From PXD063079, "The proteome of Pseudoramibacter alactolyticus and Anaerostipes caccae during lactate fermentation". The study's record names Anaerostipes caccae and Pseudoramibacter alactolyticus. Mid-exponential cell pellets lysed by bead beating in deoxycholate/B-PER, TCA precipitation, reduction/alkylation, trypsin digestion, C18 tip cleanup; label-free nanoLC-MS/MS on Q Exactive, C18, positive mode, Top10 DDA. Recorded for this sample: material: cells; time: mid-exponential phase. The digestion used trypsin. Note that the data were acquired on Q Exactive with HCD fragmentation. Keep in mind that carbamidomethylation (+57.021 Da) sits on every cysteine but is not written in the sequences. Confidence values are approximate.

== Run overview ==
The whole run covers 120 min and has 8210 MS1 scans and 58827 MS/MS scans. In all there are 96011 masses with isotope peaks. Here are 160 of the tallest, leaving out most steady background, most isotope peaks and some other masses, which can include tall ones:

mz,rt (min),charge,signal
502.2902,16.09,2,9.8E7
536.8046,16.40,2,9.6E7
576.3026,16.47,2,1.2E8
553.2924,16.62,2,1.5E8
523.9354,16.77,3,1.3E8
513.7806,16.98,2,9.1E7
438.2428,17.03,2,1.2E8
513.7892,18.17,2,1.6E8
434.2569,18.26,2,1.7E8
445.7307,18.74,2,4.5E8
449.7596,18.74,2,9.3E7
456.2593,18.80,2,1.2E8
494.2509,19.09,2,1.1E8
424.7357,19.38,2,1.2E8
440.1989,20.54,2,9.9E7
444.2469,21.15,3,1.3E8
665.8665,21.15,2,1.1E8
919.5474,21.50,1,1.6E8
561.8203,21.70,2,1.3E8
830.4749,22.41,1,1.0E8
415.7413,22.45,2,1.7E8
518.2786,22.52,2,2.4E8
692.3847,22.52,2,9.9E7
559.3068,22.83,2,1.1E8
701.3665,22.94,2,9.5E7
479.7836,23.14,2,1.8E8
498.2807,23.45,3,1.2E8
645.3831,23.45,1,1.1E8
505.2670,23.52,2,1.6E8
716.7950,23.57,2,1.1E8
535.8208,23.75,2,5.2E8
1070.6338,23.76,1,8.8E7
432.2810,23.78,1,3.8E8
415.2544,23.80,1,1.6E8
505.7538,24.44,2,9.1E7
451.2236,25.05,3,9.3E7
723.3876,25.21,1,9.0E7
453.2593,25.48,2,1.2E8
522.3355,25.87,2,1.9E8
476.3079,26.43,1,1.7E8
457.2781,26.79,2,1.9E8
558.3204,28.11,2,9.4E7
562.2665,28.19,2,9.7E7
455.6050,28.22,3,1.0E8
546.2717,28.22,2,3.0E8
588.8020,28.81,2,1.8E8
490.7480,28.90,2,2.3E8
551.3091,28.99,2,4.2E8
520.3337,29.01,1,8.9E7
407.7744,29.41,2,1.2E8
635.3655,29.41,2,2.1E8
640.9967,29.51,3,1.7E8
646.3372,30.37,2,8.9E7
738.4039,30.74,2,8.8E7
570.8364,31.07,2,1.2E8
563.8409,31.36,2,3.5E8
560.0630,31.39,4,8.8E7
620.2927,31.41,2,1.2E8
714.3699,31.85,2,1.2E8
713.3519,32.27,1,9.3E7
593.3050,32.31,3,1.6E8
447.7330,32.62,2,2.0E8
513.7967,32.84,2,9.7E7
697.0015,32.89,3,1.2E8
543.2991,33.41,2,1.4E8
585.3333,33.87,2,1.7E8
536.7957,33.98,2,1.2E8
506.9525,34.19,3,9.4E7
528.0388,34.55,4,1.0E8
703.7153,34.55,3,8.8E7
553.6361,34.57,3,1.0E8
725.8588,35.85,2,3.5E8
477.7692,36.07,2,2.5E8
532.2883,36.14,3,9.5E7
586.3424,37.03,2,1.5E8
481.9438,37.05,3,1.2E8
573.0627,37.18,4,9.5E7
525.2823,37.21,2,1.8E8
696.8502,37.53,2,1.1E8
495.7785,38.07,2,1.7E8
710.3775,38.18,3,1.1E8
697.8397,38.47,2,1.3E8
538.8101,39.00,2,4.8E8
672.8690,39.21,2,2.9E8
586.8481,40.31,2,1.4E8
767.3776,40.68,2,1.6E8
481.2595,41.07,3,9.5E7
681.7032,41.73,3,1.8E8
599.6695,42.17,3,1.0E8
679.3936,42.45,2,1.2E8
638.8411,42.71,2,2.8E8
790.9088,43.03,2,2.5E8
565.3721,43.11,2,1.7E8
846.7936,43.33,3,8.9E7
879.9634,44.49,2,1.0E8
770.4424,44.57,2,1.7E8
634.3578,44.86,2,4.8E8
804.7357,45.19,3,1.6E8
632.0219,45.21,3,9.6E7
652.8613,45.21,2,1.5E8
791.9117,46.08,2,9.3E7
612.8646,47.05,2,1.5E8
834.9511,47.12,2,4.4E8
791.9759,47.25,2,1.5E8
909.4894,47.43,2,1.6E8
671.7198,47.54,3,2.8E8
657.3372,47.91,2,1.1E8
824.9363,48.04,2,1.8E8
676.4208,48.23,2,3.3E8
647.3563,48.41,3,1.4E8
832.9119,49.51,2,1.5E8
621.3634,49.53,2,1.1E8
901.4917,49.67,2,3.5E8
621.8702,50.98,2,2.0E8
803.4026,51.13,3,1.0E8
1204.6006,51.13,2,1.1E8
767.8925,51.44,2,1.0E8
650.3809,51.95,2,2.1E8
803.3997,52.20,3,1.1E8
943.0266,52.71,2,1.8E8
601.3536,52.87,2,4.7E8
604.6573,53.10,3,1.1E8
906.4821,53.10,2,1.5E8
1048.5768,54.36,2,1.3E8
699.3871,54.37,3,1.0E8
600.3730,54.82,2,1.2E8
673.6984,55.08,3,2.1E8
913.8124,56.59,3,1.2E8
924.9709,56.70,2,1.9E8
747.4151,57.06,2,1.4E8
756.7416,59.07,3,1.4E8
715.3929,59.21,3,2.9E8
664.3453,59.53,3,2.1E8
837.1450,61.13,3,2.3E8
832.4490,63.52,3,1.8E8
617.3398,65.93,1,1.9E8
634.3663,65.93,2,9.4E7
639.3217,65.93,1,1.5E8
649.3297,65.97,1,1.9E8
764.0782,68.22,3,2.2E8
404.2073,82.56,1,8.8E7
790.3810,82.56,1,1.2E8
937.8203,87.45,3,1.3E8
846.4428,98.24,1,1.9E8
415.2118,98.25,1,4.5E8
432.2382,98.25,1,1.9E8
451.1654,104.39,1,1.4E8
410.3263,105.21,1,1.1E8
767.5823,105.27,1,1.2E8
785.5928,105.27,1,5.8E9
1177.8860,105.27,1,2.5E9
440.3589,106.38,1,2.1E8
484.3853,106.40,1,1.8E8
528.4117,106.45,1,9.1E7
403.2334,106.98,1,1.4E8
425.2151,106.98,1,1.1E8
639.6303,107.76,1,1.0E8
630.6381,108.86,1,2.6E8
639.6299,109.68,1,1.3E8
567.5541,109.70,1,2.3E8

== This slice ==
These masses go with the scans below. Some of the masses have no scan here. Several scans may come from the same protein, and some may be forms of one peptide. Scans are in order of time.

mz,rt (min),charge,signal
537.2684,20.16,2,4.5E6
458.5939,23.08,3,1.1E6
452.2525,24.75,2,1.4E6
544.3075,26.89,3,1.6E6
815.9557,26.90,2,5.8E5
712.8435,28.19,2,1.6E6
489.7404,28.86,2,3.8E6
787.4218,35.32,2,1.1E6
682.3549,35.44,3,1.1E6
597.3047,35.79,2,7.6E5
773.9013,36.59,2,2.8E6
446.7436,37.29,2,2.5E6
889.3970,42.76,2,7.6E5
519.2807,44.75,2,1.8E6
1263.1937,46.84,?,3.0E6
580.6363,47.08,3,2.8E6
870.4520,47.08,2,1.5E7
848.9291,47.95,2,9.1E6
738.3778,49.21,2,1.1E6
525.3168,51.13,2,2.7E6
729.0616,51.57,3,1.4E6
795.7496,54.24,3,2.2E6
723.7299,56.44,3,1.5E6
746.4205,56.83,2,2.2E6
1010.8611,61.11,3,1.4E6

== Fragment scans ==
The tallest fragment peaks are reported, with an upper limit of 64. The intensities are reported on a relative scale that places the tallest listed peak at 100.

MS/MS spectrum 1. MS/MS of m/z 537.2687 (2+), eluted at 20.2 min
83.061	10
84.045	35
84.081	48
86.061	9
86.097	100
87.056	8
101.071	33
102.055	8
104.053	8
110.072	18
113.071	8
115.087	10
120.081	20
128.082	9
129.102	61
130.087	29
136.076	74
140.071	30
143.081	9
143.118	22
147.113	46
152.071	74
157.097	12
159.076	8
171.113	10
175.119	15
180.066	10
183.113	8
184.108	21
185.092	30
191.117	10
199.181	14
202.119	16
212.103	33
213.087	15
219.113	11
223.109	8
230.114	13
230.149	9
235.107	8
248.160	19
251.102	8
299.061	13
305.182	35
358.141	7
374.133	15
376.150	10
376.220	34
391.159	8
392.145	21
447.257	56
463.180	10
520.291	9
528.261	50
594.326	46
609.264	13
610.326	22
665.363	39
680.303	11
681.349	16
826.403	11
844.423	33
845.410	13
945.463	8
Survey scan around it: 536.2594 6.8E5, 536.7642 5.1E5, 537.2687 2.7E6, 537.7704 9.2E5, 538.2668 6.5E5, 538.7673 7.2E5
Likeliest peptide: QTYAFASGTK
How sure: 0.90
Other contenders: QTYAFSAGTK, probability 0.05
The peaks leave doubt about the order of one residue pair.
Peak assignments (top candidate): 84.05 is imm Q-NH3, 84.08 is imm K-NH3, 101.07 is a1, 120.08 is imm F, 129.10 is y1-H2O, 130.09 is y1-NH3, 136.08 is imm Y, 147.11 is y1, 202.12 is a2, 212.10 is b2-H2O, 213.09 is b2-NH3, 230.11 is b2, 230.15 is y2-H2O, 248.16 is y2, 305.18 is y3, 376.15 is b3-NH3, 528.26 is precursor-H2O^2, 610.33 is y6, 681.35 is y7, 826.40 is y8-H2O, 844.42 is y8, 945.46 is y9

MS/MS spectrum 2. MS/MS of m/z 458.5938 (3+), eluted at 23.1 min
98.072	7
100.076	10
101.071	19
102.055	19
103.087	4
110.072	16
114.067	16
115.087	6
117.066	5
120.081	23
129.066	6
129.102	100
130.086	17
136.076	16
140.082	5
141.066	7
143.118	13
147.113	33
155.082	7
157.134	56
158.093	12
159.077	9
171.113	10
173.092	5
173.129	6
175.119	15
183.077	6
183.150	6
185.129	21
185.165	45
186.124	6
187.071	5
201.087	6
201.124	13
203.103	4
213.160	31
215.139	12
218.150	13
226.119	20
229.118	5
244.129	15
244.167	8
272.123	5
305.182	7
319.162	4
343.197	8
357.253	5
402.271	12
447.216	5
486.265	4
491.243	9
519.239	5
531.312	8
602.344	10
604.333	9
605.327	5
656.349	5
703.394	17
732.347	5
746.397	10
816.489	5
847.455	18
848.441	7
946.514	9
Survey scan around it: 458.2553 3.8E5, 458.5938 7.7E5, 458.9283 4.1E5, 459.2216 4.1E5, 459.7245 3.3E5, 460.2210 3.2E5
Likeliest peptide: ALDKVTGSAEALAK
How sure: 0.99
Other contenders: nothing close
Peak assignments: 102.06 is imm E, 129.10 is y1-H2O, 130.09 is y1-NH3, 147.11 is y1, 157.13 is a2, 185.13 is b2, 201.12 is y2-NH3, 218.15 is y2, 272.12 is int(AEA), 343.20 is b7^2, 402.27 is y4, 531.31 is y5, 602.34 is y6, 605.33 is b13-H2O^2, 746.40 is y8, 847.46 is y9, 946.51 is y10

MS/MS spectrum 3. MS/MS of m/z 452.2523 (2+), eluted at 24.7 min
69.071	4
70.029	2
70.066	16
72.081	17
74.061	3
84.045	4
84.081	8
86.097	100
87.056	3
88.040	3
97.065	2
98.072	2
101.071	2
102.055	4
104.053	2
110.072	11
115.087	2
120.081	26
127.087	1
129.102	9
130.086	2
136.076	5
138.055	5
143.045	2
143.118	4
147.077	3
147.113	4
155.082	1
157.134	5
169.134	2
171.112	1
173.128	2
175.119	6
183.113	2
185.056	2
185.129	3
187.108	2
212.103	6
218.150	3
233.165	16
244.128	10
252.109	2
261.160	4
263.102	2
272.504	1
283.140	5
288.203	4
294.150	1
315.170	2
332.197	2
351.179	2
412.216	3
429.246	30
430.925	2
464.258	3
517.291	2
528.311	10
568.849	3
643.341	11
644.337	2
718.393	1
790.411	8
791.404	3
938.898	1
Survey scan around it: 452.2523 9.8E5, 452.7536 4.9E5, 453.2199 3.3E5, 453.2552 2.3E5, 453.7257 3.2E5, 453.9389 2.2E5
Likeliest peptide: IFDVPNAK
How sure: 0.99
Other contenders: nothing close
Peak assignments: 70.07 is imm P, 72.08 is imm V, 84.08 is imm K-NH3, 86.10 is imm L/I, 87.06 is imm N, 88.04 is imm D, 120.08 is imm F, 129.10 is y1-H2O, 130.09 is y1-NH3, 147.11 is y1, 212.10 is int(PN), 218.15 is y2, 233.17 is a2, 261.16 is b2, 263.10 is int(FD), 283.14 is int(PNA), 315.17 is y3-NH3, 332.20 is y3, 412.22 is y4-NH3, 429.25 is y4, 528.31 is y5, 643.34 is y6, 790.41 is y7

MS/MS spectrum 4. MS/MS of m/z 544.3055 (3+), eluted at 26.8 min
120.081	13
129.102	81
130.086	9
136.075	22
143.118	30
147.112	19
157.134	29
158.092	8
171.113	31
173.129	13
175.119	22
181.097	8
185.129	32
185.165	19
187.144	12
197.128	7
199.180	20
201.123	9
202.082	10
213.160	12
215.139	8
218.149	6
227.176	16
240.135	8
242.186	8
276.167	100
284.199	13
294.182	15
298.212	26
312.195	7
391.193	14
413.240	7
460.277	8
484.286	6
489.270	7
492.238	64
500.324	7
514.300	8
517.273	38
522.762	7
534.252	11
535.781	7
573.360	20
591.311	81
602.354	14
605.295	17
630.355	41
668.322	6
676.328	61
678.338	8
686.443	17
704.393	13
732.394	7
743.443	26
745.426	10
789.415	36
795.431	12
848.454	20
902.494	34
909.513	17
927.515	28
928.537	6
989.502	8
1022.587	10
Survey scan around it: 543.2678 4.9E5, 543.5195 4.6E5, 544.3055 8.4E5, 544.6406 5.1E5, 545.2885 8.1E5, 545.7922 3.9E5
Likeliest peptide: IKPTLTEGSIVTDTR
How sure: 0.99
Other contenders: nothing close
Peak assignments: 158.09 is y1-NH3, 175.12 is y1, 242.19 is b2, 276.17 is y2, 391.19 is y3, 413.24 is int(PTLT), 492.24 is y4, 591.31 is y5, 704.39 is y6, 848.45 is y8, 927.52 is b9, 1022.59 is b10-H2O
Looks chimeric with: AILLAAEETR (2+), giving 185.13 is b2, 298.21 is b3, 534.25 is y4, 676.33 is y6, 902.49 is y8

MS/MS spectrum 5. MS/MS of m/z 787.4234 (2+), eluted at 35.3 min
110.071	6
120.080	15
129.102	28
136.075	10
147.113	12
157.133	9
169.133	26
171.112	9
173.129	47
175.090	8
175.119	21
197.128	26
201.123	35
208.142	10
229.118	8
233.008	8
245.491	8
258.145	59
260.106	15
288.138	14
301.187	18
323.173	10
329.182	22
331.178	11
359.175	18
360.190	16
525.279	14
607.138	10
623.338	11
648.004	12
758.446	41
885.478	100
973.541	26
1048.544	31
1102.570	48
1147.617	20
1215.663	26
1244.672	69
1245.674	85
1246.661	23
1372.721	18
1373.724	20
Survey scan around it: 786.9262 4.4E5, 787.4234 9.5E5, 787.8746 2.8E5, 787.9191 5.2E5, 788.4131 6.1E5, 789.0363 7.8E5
Likeliest peptide: TVGAPVYPTNIGIDR at M+1
How sure: 0.99
Other contenders: nothing close
Peak assignments: 136.08 is imm Y, 169.13 is int(PV-CO), 171.11 is int(IG), 173.13 is a2, 175.12 is y1, 197.13 is int(PV), 201.12 is b2, 229.12 is int(ID), 258.15 is b3, 301.19 is a4, 329.18 is b4, 360.19 is int(PVY), 885.48 is y8, 1048.54 is y9, 1147.62 is y10, 1244.67 is y11, 1245.67 is y11+i, 1372.72 is y13, 1373.72 is y13+i

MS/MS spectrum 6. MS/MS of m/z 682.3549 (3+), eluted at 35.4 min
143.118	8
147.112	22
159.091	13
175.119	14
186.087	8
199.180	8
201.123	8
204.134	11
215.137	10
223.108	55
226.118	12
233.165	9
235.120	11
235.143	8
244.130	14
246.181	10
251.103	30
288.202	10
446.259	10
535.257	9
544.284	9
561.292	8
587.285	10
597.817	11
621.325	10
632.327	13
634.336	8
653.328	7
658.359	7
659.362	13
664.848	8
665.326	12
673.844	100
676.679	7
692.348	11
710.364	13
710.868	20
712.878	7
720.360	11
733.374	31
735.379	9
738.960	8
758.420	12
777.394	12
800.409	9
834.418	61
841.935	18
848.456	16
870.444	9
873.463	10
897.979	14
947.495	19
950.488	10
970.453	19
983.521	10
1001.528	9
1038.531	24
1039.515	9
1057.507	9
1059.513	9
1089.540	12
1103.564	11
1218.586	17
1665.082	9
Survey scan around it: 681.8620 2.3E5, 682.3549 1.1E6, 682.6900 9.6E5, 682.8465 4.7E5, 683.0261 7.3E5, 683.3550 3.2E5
Likeliest peptide: SYLKEYADKLTTADEAVK
How sure: 0.99
Other contenders: nothing close
Peak assignments: 147.11 is y1, 223.11 is a2, 246.18 is y2, 251.10 is b2, 446.26 is y4, 561.29 is y5, 597.82 is b10-NH3^2, 621.33 is b5, 632.33 is y6, 676.68 is precursor-NH3^3, 712.88 is y13^2, 733.37 is y7, 777.39 is y14^2, 800.41 is b14^2, 834.42 is y8, 897.98 is y16^2, 947.50 is y9, 970.45 is b8

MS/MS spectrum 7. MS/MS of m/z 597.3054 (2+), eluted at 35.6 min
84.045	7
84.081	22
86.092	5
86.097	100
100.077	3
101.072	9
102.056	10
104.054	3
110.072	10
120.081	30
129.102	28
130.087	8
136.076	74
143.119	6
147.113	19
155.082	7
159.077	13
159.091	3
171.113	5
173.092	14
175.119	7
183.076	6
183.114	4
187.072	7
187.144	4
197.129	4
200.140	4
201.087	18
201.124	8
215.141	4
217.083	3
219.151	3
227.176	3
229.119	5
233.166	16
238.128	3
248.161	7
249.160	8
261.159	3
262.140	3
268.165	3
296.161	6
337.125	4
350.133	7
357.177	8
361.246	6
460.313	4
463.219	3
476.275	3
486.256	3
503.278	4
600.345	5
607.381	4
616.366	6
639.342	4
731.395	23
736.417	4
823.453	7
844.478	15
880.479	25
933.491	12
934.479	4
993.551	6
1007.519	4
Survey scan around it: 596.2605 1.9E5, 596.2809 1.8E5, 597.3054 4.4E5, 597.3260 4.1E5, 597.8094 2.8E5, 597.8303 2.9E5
Likeliest peptide: DAYIDLQIDK
How sure: 0.99
Other contenders: nothing close
Peak assignments: 84.05 is imm Q-NH3, 84.08 is imm K-NH3, 86.10 is imm L/I, 101.07 is imm Q, 129.10 is y1-H2O, 130.09 is y1-NH3, 136.08 is imm Y, 147.11 is y1, 159.08 is a2, 187.07 is b2, 201.12 is int(ID-CO), 229.12 is int(ID), 262.14 is y2, 350.13 is b3, 357.18 is int(DLQ), 463.22 is b4, 486.26 is y4-NH3, 503.28 is y4, 616.37 is y5, 731.40 is y6, 844.48 is y7
Looks chimeric with: EALGSEFVLTK (2+), giving 201.09 is b2, 248.16 is y2, 361.25 is y3, 460.31 is y4, 607.38 is y5, 823.45 is y7, 880.48 is y8

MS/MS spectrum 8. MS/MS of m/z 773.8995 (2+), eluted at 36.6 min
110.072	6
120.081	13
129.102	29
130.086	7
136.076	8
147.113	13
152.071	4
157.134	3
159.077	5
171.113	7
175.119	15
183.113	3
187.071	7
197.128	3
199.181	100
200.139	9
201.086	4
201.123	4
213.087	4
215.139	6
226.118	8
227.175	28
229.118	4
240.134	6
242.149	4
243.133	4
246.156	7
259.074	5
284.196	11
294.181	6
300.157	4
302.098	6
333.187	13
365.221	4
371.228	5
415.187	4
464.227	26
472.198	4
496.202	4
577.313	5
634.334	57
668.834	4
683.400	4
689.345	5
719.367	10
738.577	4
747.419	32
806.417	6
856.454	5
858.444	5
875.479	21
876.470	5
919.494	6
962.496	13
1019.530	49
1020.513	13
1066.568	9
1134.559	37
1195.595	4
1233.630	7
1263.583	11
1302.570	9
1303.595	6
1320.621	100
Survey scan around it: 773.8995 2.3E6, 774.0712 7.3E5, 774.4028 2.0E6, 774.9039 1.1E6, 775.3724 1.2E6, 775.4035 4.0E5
Likeliest peptide: LIGEDGSQLGIMSAR
How sure: 0.99
Other contenders: nothing close
Peak assignments: 159.08 is int(SA), 171.11 is int(IG), 175.12 is y1, 187.07 is int(GE), 199.18 is a2, 227.18 is b2, 242.15 is int(QL), 246.16 is y2, 284.20 is b3, 300.16 is int(IGE), 302.10 is int(GED), 333.19 is y3, 464.23 is y4, 577.31 is y5, 634.33 is y6, 747.42 is y7, 858.44 is y8-NH3, 875.48 is y8, 1019.53 is y10, 1134.56 is y11, 1303.60 is y13-NH3, 1320.62 is y13

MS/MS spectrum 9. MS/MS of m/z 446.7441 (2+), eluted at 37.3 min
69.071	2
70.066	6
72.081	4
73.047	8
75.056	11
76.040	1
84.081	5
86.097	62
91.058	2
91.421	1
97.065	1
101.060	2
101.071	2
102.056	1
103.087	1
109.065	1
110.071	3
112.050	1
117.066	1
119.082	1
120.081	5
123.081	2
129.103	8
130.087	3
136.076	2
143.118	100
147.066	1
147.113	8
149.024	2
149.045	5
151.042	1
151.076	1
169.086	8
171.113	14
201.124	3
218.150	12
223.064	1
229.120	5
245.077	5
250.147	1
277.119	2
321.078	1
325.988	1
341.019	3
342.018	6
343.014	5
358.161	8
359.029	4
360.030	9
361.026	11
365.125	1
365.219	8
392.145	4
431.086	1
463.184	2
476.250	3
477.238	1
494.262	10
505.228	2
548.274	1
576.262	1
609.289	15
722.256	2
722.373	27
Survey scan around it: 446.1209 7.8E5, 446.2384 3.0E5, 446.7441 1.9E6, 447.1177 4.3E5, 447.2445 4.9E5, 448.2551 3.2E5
Likeliest peptide: GILDEFAK
How sure: 0.99
Other contenders: nothing close
Peak assignments: 84.08 is imm K-NH3, 86.10 is imm L/I, 102.06 is imm E, 120.08 is imm F, 129.10 is y1-H2O, 130.09 is y1-NH3, 143.12 is a2, 147.11 is y1, 171.11 is b2, 201.12 is y2-NH3, 218.15 is y2, 229.12 is int(LD), 245.08 is int(DE), 277.12 is int(EF), 358.16 is int(LDE), 365.22 is y3, 392.15 is int(DEF), 463.18 is int(DEFA), 476.25 is y4-H2O, 477.24 is y4-NH3, 494.26 is y4, 505.23 is int(LDEF), 609.29 is y5, 722.37 is y6

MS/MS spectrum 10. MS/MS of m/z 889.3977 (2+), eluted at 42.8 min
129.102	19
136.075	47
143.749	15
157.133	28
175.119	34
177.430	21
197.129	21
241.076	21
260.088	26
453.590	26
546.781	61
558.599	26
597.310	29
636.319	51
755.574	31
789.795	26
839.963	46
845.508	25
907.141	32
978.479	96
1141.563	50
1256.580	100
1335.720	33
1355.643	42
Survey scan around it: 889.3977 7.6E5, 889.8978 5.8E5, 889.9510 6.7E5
Likeliest peptide: SGDYVDYGWVTCTVR
How sure: 0.99
Other contenders: nothing close
Peak assignments: 136.08 is imm Y, 175.12 is y1, 260.09 is b3, 636.32 is y5, 978.48 is y8, 1141.56 is y9, 1256.58 is y10, 1355.64 is y11

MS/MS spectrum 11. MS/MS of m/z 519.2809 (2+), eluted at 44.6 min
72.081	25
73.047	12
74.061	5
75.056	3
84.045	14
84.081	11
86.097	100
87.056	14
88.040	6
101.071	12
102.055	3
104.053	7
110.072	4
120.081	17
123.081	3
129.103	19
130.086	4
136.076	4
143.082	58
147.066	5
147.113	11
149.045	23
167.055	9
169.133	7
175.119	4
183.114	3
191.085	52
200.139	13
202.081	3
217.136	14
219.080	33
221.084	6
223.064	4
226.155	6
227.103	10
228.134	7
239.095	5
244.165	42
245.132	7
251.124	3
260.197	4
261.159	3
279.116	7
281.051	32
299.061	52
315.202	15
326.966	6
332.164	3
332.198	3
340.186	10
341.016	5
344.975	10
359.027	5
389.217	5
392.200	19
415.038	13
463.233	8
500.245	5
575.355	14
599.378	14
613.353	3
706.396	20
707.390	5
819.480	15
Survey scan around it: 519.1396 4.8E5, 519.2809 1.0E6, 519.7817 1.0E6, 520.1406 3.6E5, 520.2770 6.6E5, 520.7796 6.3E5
Likeliest peptide: SMIMFLAPK
How sure: 0.99
Other contenders: nothing close
Peak assignments: 84.08 is imm K-NH3, 86.10 is imm L/I, 104.05 is imm M, 120.08 is imm F, 129.10 is y1-H2O, 130.09 is y1-NH3, 147.11 is y1, 191.09 is a2, 219.08 is b2, 226.16 is y2-H2O, 244.17 is y2, 315.20 is y3, 332.16 is b3, 332.20 is int(FLA), 392.20 is int(IMF), 575.36 is y5, 706.40 is y6, 819.48 is y7

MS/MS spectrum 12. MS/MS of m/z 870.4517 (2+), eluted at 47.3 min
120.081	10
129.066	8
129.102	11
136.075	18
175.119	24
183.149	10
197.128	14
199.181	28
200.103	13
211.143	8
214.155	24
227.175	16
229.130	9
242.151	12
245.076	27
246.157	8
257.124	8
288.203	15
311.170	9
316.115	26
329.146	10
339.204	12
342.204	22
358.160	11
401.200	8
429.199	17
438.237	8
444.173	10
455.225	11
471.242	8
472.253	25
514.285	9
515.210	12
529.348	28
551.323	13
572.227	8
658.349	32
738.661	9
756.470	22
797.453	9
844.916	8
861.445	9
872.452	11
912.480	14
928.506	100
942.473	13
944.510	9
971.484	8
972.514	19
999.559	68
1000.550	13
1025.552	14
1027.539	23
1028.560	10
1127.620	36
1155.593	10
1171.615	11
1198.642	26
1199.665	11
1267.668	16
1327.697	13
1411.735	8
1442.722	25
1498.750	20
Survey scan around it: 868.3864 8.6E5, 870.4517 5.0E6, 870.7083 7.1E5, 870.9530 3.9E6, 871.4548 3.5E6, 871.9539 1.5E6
Likeliest peptide: QISGSGGQLDFVLGAYK
How sure: 0.99
Other contenders: nothing close
Peak assignments: 120.08 is imm F, 129.10 is y1-H2O, 136.08 is imm Y, 214.16 is a2, 242.15 is b2, 311.17 is b3-H2O, 438.24 is y4, 455.23 is b5-H2O, 551.32 is y5, 797.45 is y7, 861.45 is precursor-H2O^2, 912.48 is y8, 1025.55 is y9, 1267.67 is y12, 1411.74 is y14, 1498.75 is y15

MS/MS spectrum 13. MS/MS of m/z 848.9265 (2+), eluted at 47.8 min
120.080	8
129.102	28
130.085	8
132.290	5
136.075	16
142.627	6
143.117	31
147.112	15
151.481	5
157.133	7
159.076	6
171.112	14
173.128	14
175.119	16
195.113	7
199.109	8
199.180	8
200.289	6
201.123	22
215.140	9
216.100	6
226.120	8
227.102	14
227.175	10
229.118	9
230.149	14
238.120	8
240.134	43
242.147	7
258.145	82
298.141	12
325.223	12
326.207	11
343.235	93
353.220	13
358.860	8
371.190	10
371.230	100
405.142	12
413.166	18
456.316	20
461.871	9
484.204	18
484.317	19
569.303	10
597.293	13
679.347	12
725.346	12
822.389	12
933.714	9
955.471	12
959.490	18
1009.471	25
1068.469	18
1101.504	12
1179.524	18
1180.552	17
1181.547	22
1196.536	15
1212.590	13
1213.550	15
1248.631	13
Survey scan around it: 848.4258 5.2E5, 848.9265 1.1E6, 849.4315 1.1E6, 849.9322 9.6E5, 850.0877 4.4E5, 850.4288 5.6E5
Likeliest peptide: not identified

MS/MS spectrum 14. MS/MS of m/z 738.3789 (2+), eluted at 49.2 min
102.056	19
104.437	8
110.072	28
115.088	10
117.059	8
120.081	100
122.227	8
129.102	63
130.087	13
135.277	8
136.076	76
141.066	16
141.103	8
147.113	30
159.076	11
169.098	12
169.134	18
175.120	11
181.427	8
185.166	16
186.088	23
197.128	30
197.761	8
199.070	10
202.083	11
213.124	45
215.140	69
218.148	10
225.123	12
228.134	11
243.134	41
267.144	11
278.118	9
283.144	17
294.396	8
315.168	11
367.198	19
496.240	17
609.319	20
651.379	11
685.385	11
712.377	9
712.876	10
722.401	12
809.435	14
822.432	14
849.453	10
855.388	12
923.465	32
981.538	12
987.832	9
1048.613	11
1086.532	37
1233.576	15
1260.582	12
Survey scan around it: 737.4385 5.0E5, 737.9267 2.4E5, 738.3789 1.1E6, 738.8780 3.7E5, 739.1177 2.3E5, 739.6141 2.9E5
Likeliest peptide: ELFYNSILEGYK
How sure: 0.99
Other contenders: nothing close
Peak assignments: 102.06 is a1, 120.08 is imm F, 129.10 is y1-H2O, 130.09 is y1-NH3, 136.08 is imm Y, 147.11 is y1, 215.14 is a2, 225.12 is b2-H2O, 243.13 is b2, 367.20 is y3, 496.24 is y4, 609.32 is y5, 722.40 is y6, 809.44 is y7, 923.47 is y8, 1086.53 is y9

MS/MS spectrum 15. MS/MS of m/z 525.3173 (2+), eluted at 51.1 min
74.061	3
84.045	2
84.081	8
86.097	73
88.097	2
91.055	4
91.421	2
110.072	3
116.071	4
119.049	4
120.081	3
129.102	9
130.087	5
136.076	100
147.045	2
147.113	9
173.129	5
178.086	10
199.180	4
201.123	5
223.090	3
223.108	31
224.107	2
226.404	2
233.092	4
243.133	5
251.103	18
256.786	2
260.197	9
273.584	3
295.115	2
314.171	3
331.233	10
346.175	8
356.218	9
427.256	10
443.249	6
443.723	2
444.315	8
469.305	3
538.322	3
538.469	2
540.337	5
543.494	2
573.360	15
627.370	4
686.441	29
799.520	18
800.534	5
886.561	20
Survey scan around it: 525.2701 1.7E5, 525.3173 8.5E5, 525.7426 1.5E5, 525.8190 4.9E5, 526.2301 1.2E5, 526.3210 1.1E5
Likeliest peptide: YSILELALK
How sure: 0.99
Other contenders: nothing close
Peak assignments: 84.05 is imm E-H2O, 84.08 is imm K-NH3, 86.10 is imm L/I, 129.10 is y1-H2O, 130.09 is y1-NH3, 136.08 is imm Y, 147.11 is y1, 173.13 is int(SI-CO), 201.12 is int(SI), 223.11 is a2, 233.09 is b2-H2O, 243.13 is int(LE), 251.10 is b2, 260.20 is y2, 314.17 is int(ELA), 331.23 is y3, 346.18 is b3-H2O, 356.22 is int(ILE), 427.26 is int(LELA), 443.25 is int(SILE), 444.32 is y4, 573.36 is y5, 686.44 is y6, 799.52 is y7, 886.56 is y8

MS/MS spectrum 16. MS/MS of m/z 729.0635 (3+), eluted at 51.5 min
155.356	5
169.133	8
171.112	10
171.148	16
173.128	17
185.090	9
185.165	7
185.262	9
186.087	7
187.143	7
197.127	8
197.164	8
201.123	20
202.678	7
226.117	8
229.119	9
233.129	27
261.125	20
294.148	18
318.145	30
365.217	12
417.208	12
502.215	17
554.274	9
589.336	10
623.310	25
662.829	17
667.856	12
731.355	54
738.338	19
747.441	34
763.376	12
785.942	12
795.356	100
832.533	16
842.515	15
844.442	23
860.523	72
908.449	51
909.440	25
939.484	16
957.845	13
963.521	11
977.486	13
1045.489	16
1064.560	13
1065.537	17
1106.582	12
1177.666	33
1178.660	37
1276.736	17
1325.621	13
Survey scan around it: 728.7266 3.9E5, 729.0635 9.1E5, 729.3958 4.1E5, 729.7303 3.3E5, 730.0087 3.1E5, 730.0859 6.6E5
Likeliest peptide: KISFVATLPYGVIGDTDIM[Oxidation]K at M+1
How sure: 0.90
Other contenders: nothing close
Peak assignments: 171.11 is int(VA), 173.13 is int(IS-CO), 201.12 is int(IS), 229.12 is int(DI), 233.13 is int(PY-CO), 261.13 is int(PY), 294.15 is y2, 318.15 is int(PYG), 365.22 is b7-H2O^2, 589.34 is b11^2, 623.31 is y5, 662.83 is y12^2, 731.36 is y7-CH4SO, 738.34 is y6, 747.44 is b7, 795.36 is y7, 832.53 is a8, 842.52 is b8-H2O, 844.44 is y8-CH4SO, 860.52 is b8, 908.45 is y8, 1177.67 is b11, 1178.66 is b11+i, 1276.74 is b12

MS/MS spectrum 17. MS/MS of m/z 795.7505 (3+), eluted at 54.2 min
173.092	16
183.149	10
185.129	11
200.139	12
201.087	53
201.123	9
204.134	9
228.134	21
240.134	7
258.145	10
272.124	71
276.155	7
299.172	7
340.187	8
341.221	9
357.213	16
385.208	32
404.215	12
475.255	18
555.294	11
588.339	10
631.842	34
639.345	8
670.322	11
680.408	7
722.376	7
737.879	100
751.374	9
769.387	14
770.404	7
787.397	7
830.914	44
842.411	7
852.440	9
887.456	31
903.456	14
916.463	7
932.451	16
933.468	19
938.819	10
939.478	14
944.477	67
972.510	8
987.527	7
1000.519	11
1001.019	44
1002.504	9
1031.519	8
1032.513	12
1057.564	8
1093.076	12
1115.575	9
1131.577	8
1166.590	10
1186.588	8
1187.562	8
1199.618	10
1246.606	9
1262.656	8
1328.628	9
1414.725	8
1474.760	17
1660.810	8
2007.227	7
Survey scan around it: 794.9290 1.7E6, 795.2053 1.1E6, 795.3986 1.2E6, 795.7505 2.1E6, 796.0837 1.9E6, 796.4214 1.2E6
Likeliest peptide: AEALINIADPDFREELIAGAEK
How sure: 0.99
Other contenders: nothing close
Peak assignments: 173.09 is a2, 185.13 is int(AL), 200.14 is int(IN-CO), 201.09 is b2, 228.13 is int(IN), 258.15 is y2-H2O, 272.12 is b3, 276.16 is y2, 299.17 is int(NIA), 341.22 is int(LIN), 357.21 is a4, 385.21 is b4, 404.22 is y4, 475.26 is y5, 588.34 is y6, 631.84 is y11^2, 737.88 is y13^2, 769.39 is b14-H2O^2, 830.91 is y15^2, 887.46 is y16^2, 944.48 is y17^2, 1001.02 is y18^2, 1057.56 is y19^2, 1093.08 is y20^2, 1474.76 is y13, 1660.81 is y15

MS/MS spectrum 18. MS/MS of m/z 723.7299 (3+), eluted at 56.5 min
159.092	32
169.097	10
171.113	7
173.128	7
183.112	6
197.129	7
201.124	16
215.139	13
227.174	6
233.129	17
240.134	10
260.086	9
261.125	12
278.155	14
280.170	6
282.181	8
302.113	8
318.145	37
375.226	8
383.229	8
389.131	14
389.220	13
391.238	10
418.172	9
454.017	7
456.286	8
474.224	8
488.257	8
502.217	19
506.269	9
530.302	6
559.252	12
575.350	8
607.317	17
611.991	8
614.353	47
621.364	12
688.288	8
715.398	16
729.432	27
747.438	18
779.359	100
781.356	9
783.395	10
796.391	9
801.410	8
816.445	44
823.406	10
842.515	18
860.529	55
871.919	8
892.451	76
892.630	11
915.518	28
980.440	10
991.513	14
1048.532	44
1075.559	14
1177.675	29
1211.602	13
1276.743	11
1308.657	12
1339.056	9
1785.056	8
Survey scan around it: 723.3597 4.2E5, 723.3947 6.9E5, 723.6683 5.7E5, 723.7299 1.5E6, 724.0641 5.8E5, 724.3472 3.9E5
Likeliest peptide: KISFVATLPYGVIGDTDIMK at M+1
How sure: 0.99
Other contenders: nothing close
Peak assignments: 171.11 is int(VA), 173.13 is int(IS-CO), 197.13 is int(TL-H2O), 201.12 is int(IS), 215.14 is int(TL), 261.13 is y2-NH3, 278.16 is y2, 318.15 is int(PYG), 383.23 is int(ATLP), 389.13 is int(GDTD), 391.24 is y3, 488.26 is y4-H2O, 506.27 is y4, 530.30 is int(PYGVI), 575.35 is b5, 607.32 is y5, 715.40 is b14-NH3^2, 729.43 is b7-H2O, 747.44 is b7, 779.36 is y7, 842.52 is b8-H2O, 860.53 is b8, 892.45 is y8, 991.51 is y9, 1048.53 is y10, 1177.68 is b11, 1211.60 is y11, 1276.74 is b12, 1308.66 is y12

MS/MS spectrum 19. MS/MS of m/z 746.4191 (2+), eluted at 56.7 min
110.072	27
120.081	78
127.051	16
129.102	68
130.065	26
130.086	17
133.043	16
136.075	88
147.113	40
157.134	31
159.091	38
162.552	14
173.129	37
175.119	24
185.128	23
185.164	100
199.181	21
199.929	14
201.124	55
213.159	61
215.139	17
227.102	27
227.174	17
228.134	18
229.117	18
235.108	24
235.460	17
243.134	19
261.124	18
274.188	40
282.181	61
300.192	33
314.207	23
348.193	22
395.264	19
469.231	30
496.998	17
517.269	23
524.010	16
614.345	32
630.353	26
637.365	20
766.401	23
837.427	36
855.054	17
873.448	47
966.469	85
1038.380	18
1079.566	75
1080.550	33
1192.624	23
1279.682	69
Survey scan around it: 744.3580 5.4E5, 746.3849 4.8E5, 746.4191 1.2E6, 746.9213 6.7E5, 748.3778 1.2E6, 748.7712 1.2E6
Likeliest peptide: VLSILEAEDYLVK
How sure: 0.99
Other contenders: nothing close
Peak assignments: 129.10 is y1-H2O, 130.09 is y1-NH3, 136.08 is imm Y, 147.11 is y1, 173.13 is int(LS-CO), 185.16 is a2, 199.18 is int(IL-CO), 201.12 is int(LS), 213.16 is b2, 215.14 is int(LE-CO), 227.17 is int(IL), 243.13 is int(LE), 282.18 is b3-H2O, 300.19 is b3, 314.21 is int(LSI), 395.26 is b4-H2O, 637.37 is y5, 766.40 is y6, 837.43 is y7, 966.47 is y8, 1079.57 is y9, 1192.62 is y10, 1279.68 is y11

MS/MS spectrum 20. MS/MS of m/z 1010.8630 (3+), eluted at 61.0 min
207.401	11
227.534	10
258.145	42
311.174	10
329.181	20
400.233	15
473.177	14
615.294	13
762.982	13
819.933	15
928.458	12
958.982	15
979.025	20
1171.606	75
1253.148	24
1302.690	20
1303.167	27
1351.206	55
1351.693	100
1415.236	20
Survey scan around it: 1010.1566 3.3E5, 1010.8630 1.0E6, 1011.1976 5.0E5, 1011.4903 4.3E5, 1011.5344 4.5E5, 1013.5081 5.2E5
Likeliest peptide: TVGAPVYPTNIGIDRELFYNSILEGYK at M+1
How sure: 0.90
Other contenders: nothing close
Peak assignments: 258.15 is b3, 311.17 is b4-H2O, 329.18 is b4, 958.98 is y16^2, 1171.61 is y20^2, 1253.15 is y21^2, 1302.69 is y22^2, 1351.21 is y23^2, 1351.69 is b25-H2O^2, 1415.24 is y25^2

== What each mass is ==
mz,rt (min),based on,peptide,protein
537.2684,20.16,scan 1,QTYAFASGTK,Butyryl-CoA:acetate CoA-transferase (E6MJR7)
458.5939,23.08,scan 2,ALDKVTGSAEALAK,3-dehydroquinate synthase (B0MG78)
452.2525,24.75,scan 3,IFDVPNAK,Butyryl-CoA:acetate CoA-transferase (E6MJR7)
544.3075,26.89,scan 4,IKPTLTEGSIVTDTR,Butyryl-CoA:acetate CoA-transferase (E6MJR7)
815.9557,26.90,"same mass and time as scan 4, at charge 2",IKPTLTEGSIVTDTR,Butyryl-CoA:acetate CoA-transferase (E6MJR7)
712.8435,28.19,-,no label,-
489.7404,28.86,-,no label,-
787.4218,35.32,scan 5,TVGAPVYPTNIGIDR at M+1,3-dehydroquinate synthase (B0MG78)
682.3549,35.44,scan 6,SYLKEYADKLTTADEAVK,Butyryl-CoA:acetate CoA-transferase (E6MJR7)
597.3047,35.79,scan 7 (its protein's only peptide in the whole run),DAYIDLQIDK,Uncharacterized protein (B0MG54) (rests on one peptide)
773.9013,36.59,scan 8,LIGEDGSQLGIMSAR,infC
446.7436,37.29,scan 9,GILDEFAK,infC
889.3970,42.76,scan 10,SGDYVDYGWVTCTVR,Butyryl-CoA:acetate CoA-transferase (E6MJR7)
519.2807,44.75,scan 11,SMIMFLAPK,infC
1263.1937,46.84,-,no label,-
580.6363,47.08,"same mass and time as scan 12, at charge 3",QISGSGGQLDFVLGAYK,Butyryl-CoA:acetate CoA-transferase (E6MJR7)
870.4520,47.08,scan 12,QISGSGGQLDFVLGAYK,Butyryl-CoA:acetate CoA-transferase (E6MJR7)
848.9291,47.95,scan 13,no label,-
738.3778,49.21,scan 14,ELFYNSILEGYK,3-dehydroquinate synthase (B0MG78)
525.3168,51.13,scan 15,YSILELALK,3-dehydroquinate synthase (B0MG78)
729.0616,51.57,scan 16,KISFVATLPYGVIGDTDIM[Oxidation]K at M+1,3-dehydroquinate synthase (B0MG78)
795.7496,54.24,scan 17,AEALINIADPDFREELIAGAEK,Butyryl-CoA:acetate CoA-transferase (E6MJR7)
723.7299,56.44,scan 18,KISFVATLPYGVIGDTDIMK at M+1,3-dehydroquinate synthase (B0MG78)
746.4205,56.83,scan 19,VLSILEAEDYLVK,3-dehydroquinate synthase (B0MG78)
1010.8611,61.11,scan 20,TVGAPVYPTNIGIDRELFYNSILEGYK at M+1,3-dehydroquinate synthase (B0MG78)

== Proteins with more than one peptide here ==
- Scans 1, 3, 4, 6, 10, 12 and 17: 7 peptides of Butyryl-CoA:acetate CoA-transferase (HMP0721_2252, E6MJR7, Pseudoramibacter alactolyticus). These scans cover residues 2-19, 23-37, 66-73, 271-280, 336-352, 377-391 and 415-436 of its 446 residues.
- Scans 2, 5, 14, 15, 16, 18, 19 and 20: 7 peptides of 3-dehydroquinate synthase (ANACAC_02588, B0MG78, Anaerostipes caccae). These scans cover residues 70-82, 162-181, 227-240, 336-362 and 367-375 of its 392 residues.
- Scans 8, 9 and 11: 3 peptides of Translation initiation factor IF-3 (infC, B0MJJ8, Anaerostipes caccae). These scans cover residues 13-27, 130-137 and 155-163 of its 164 residues.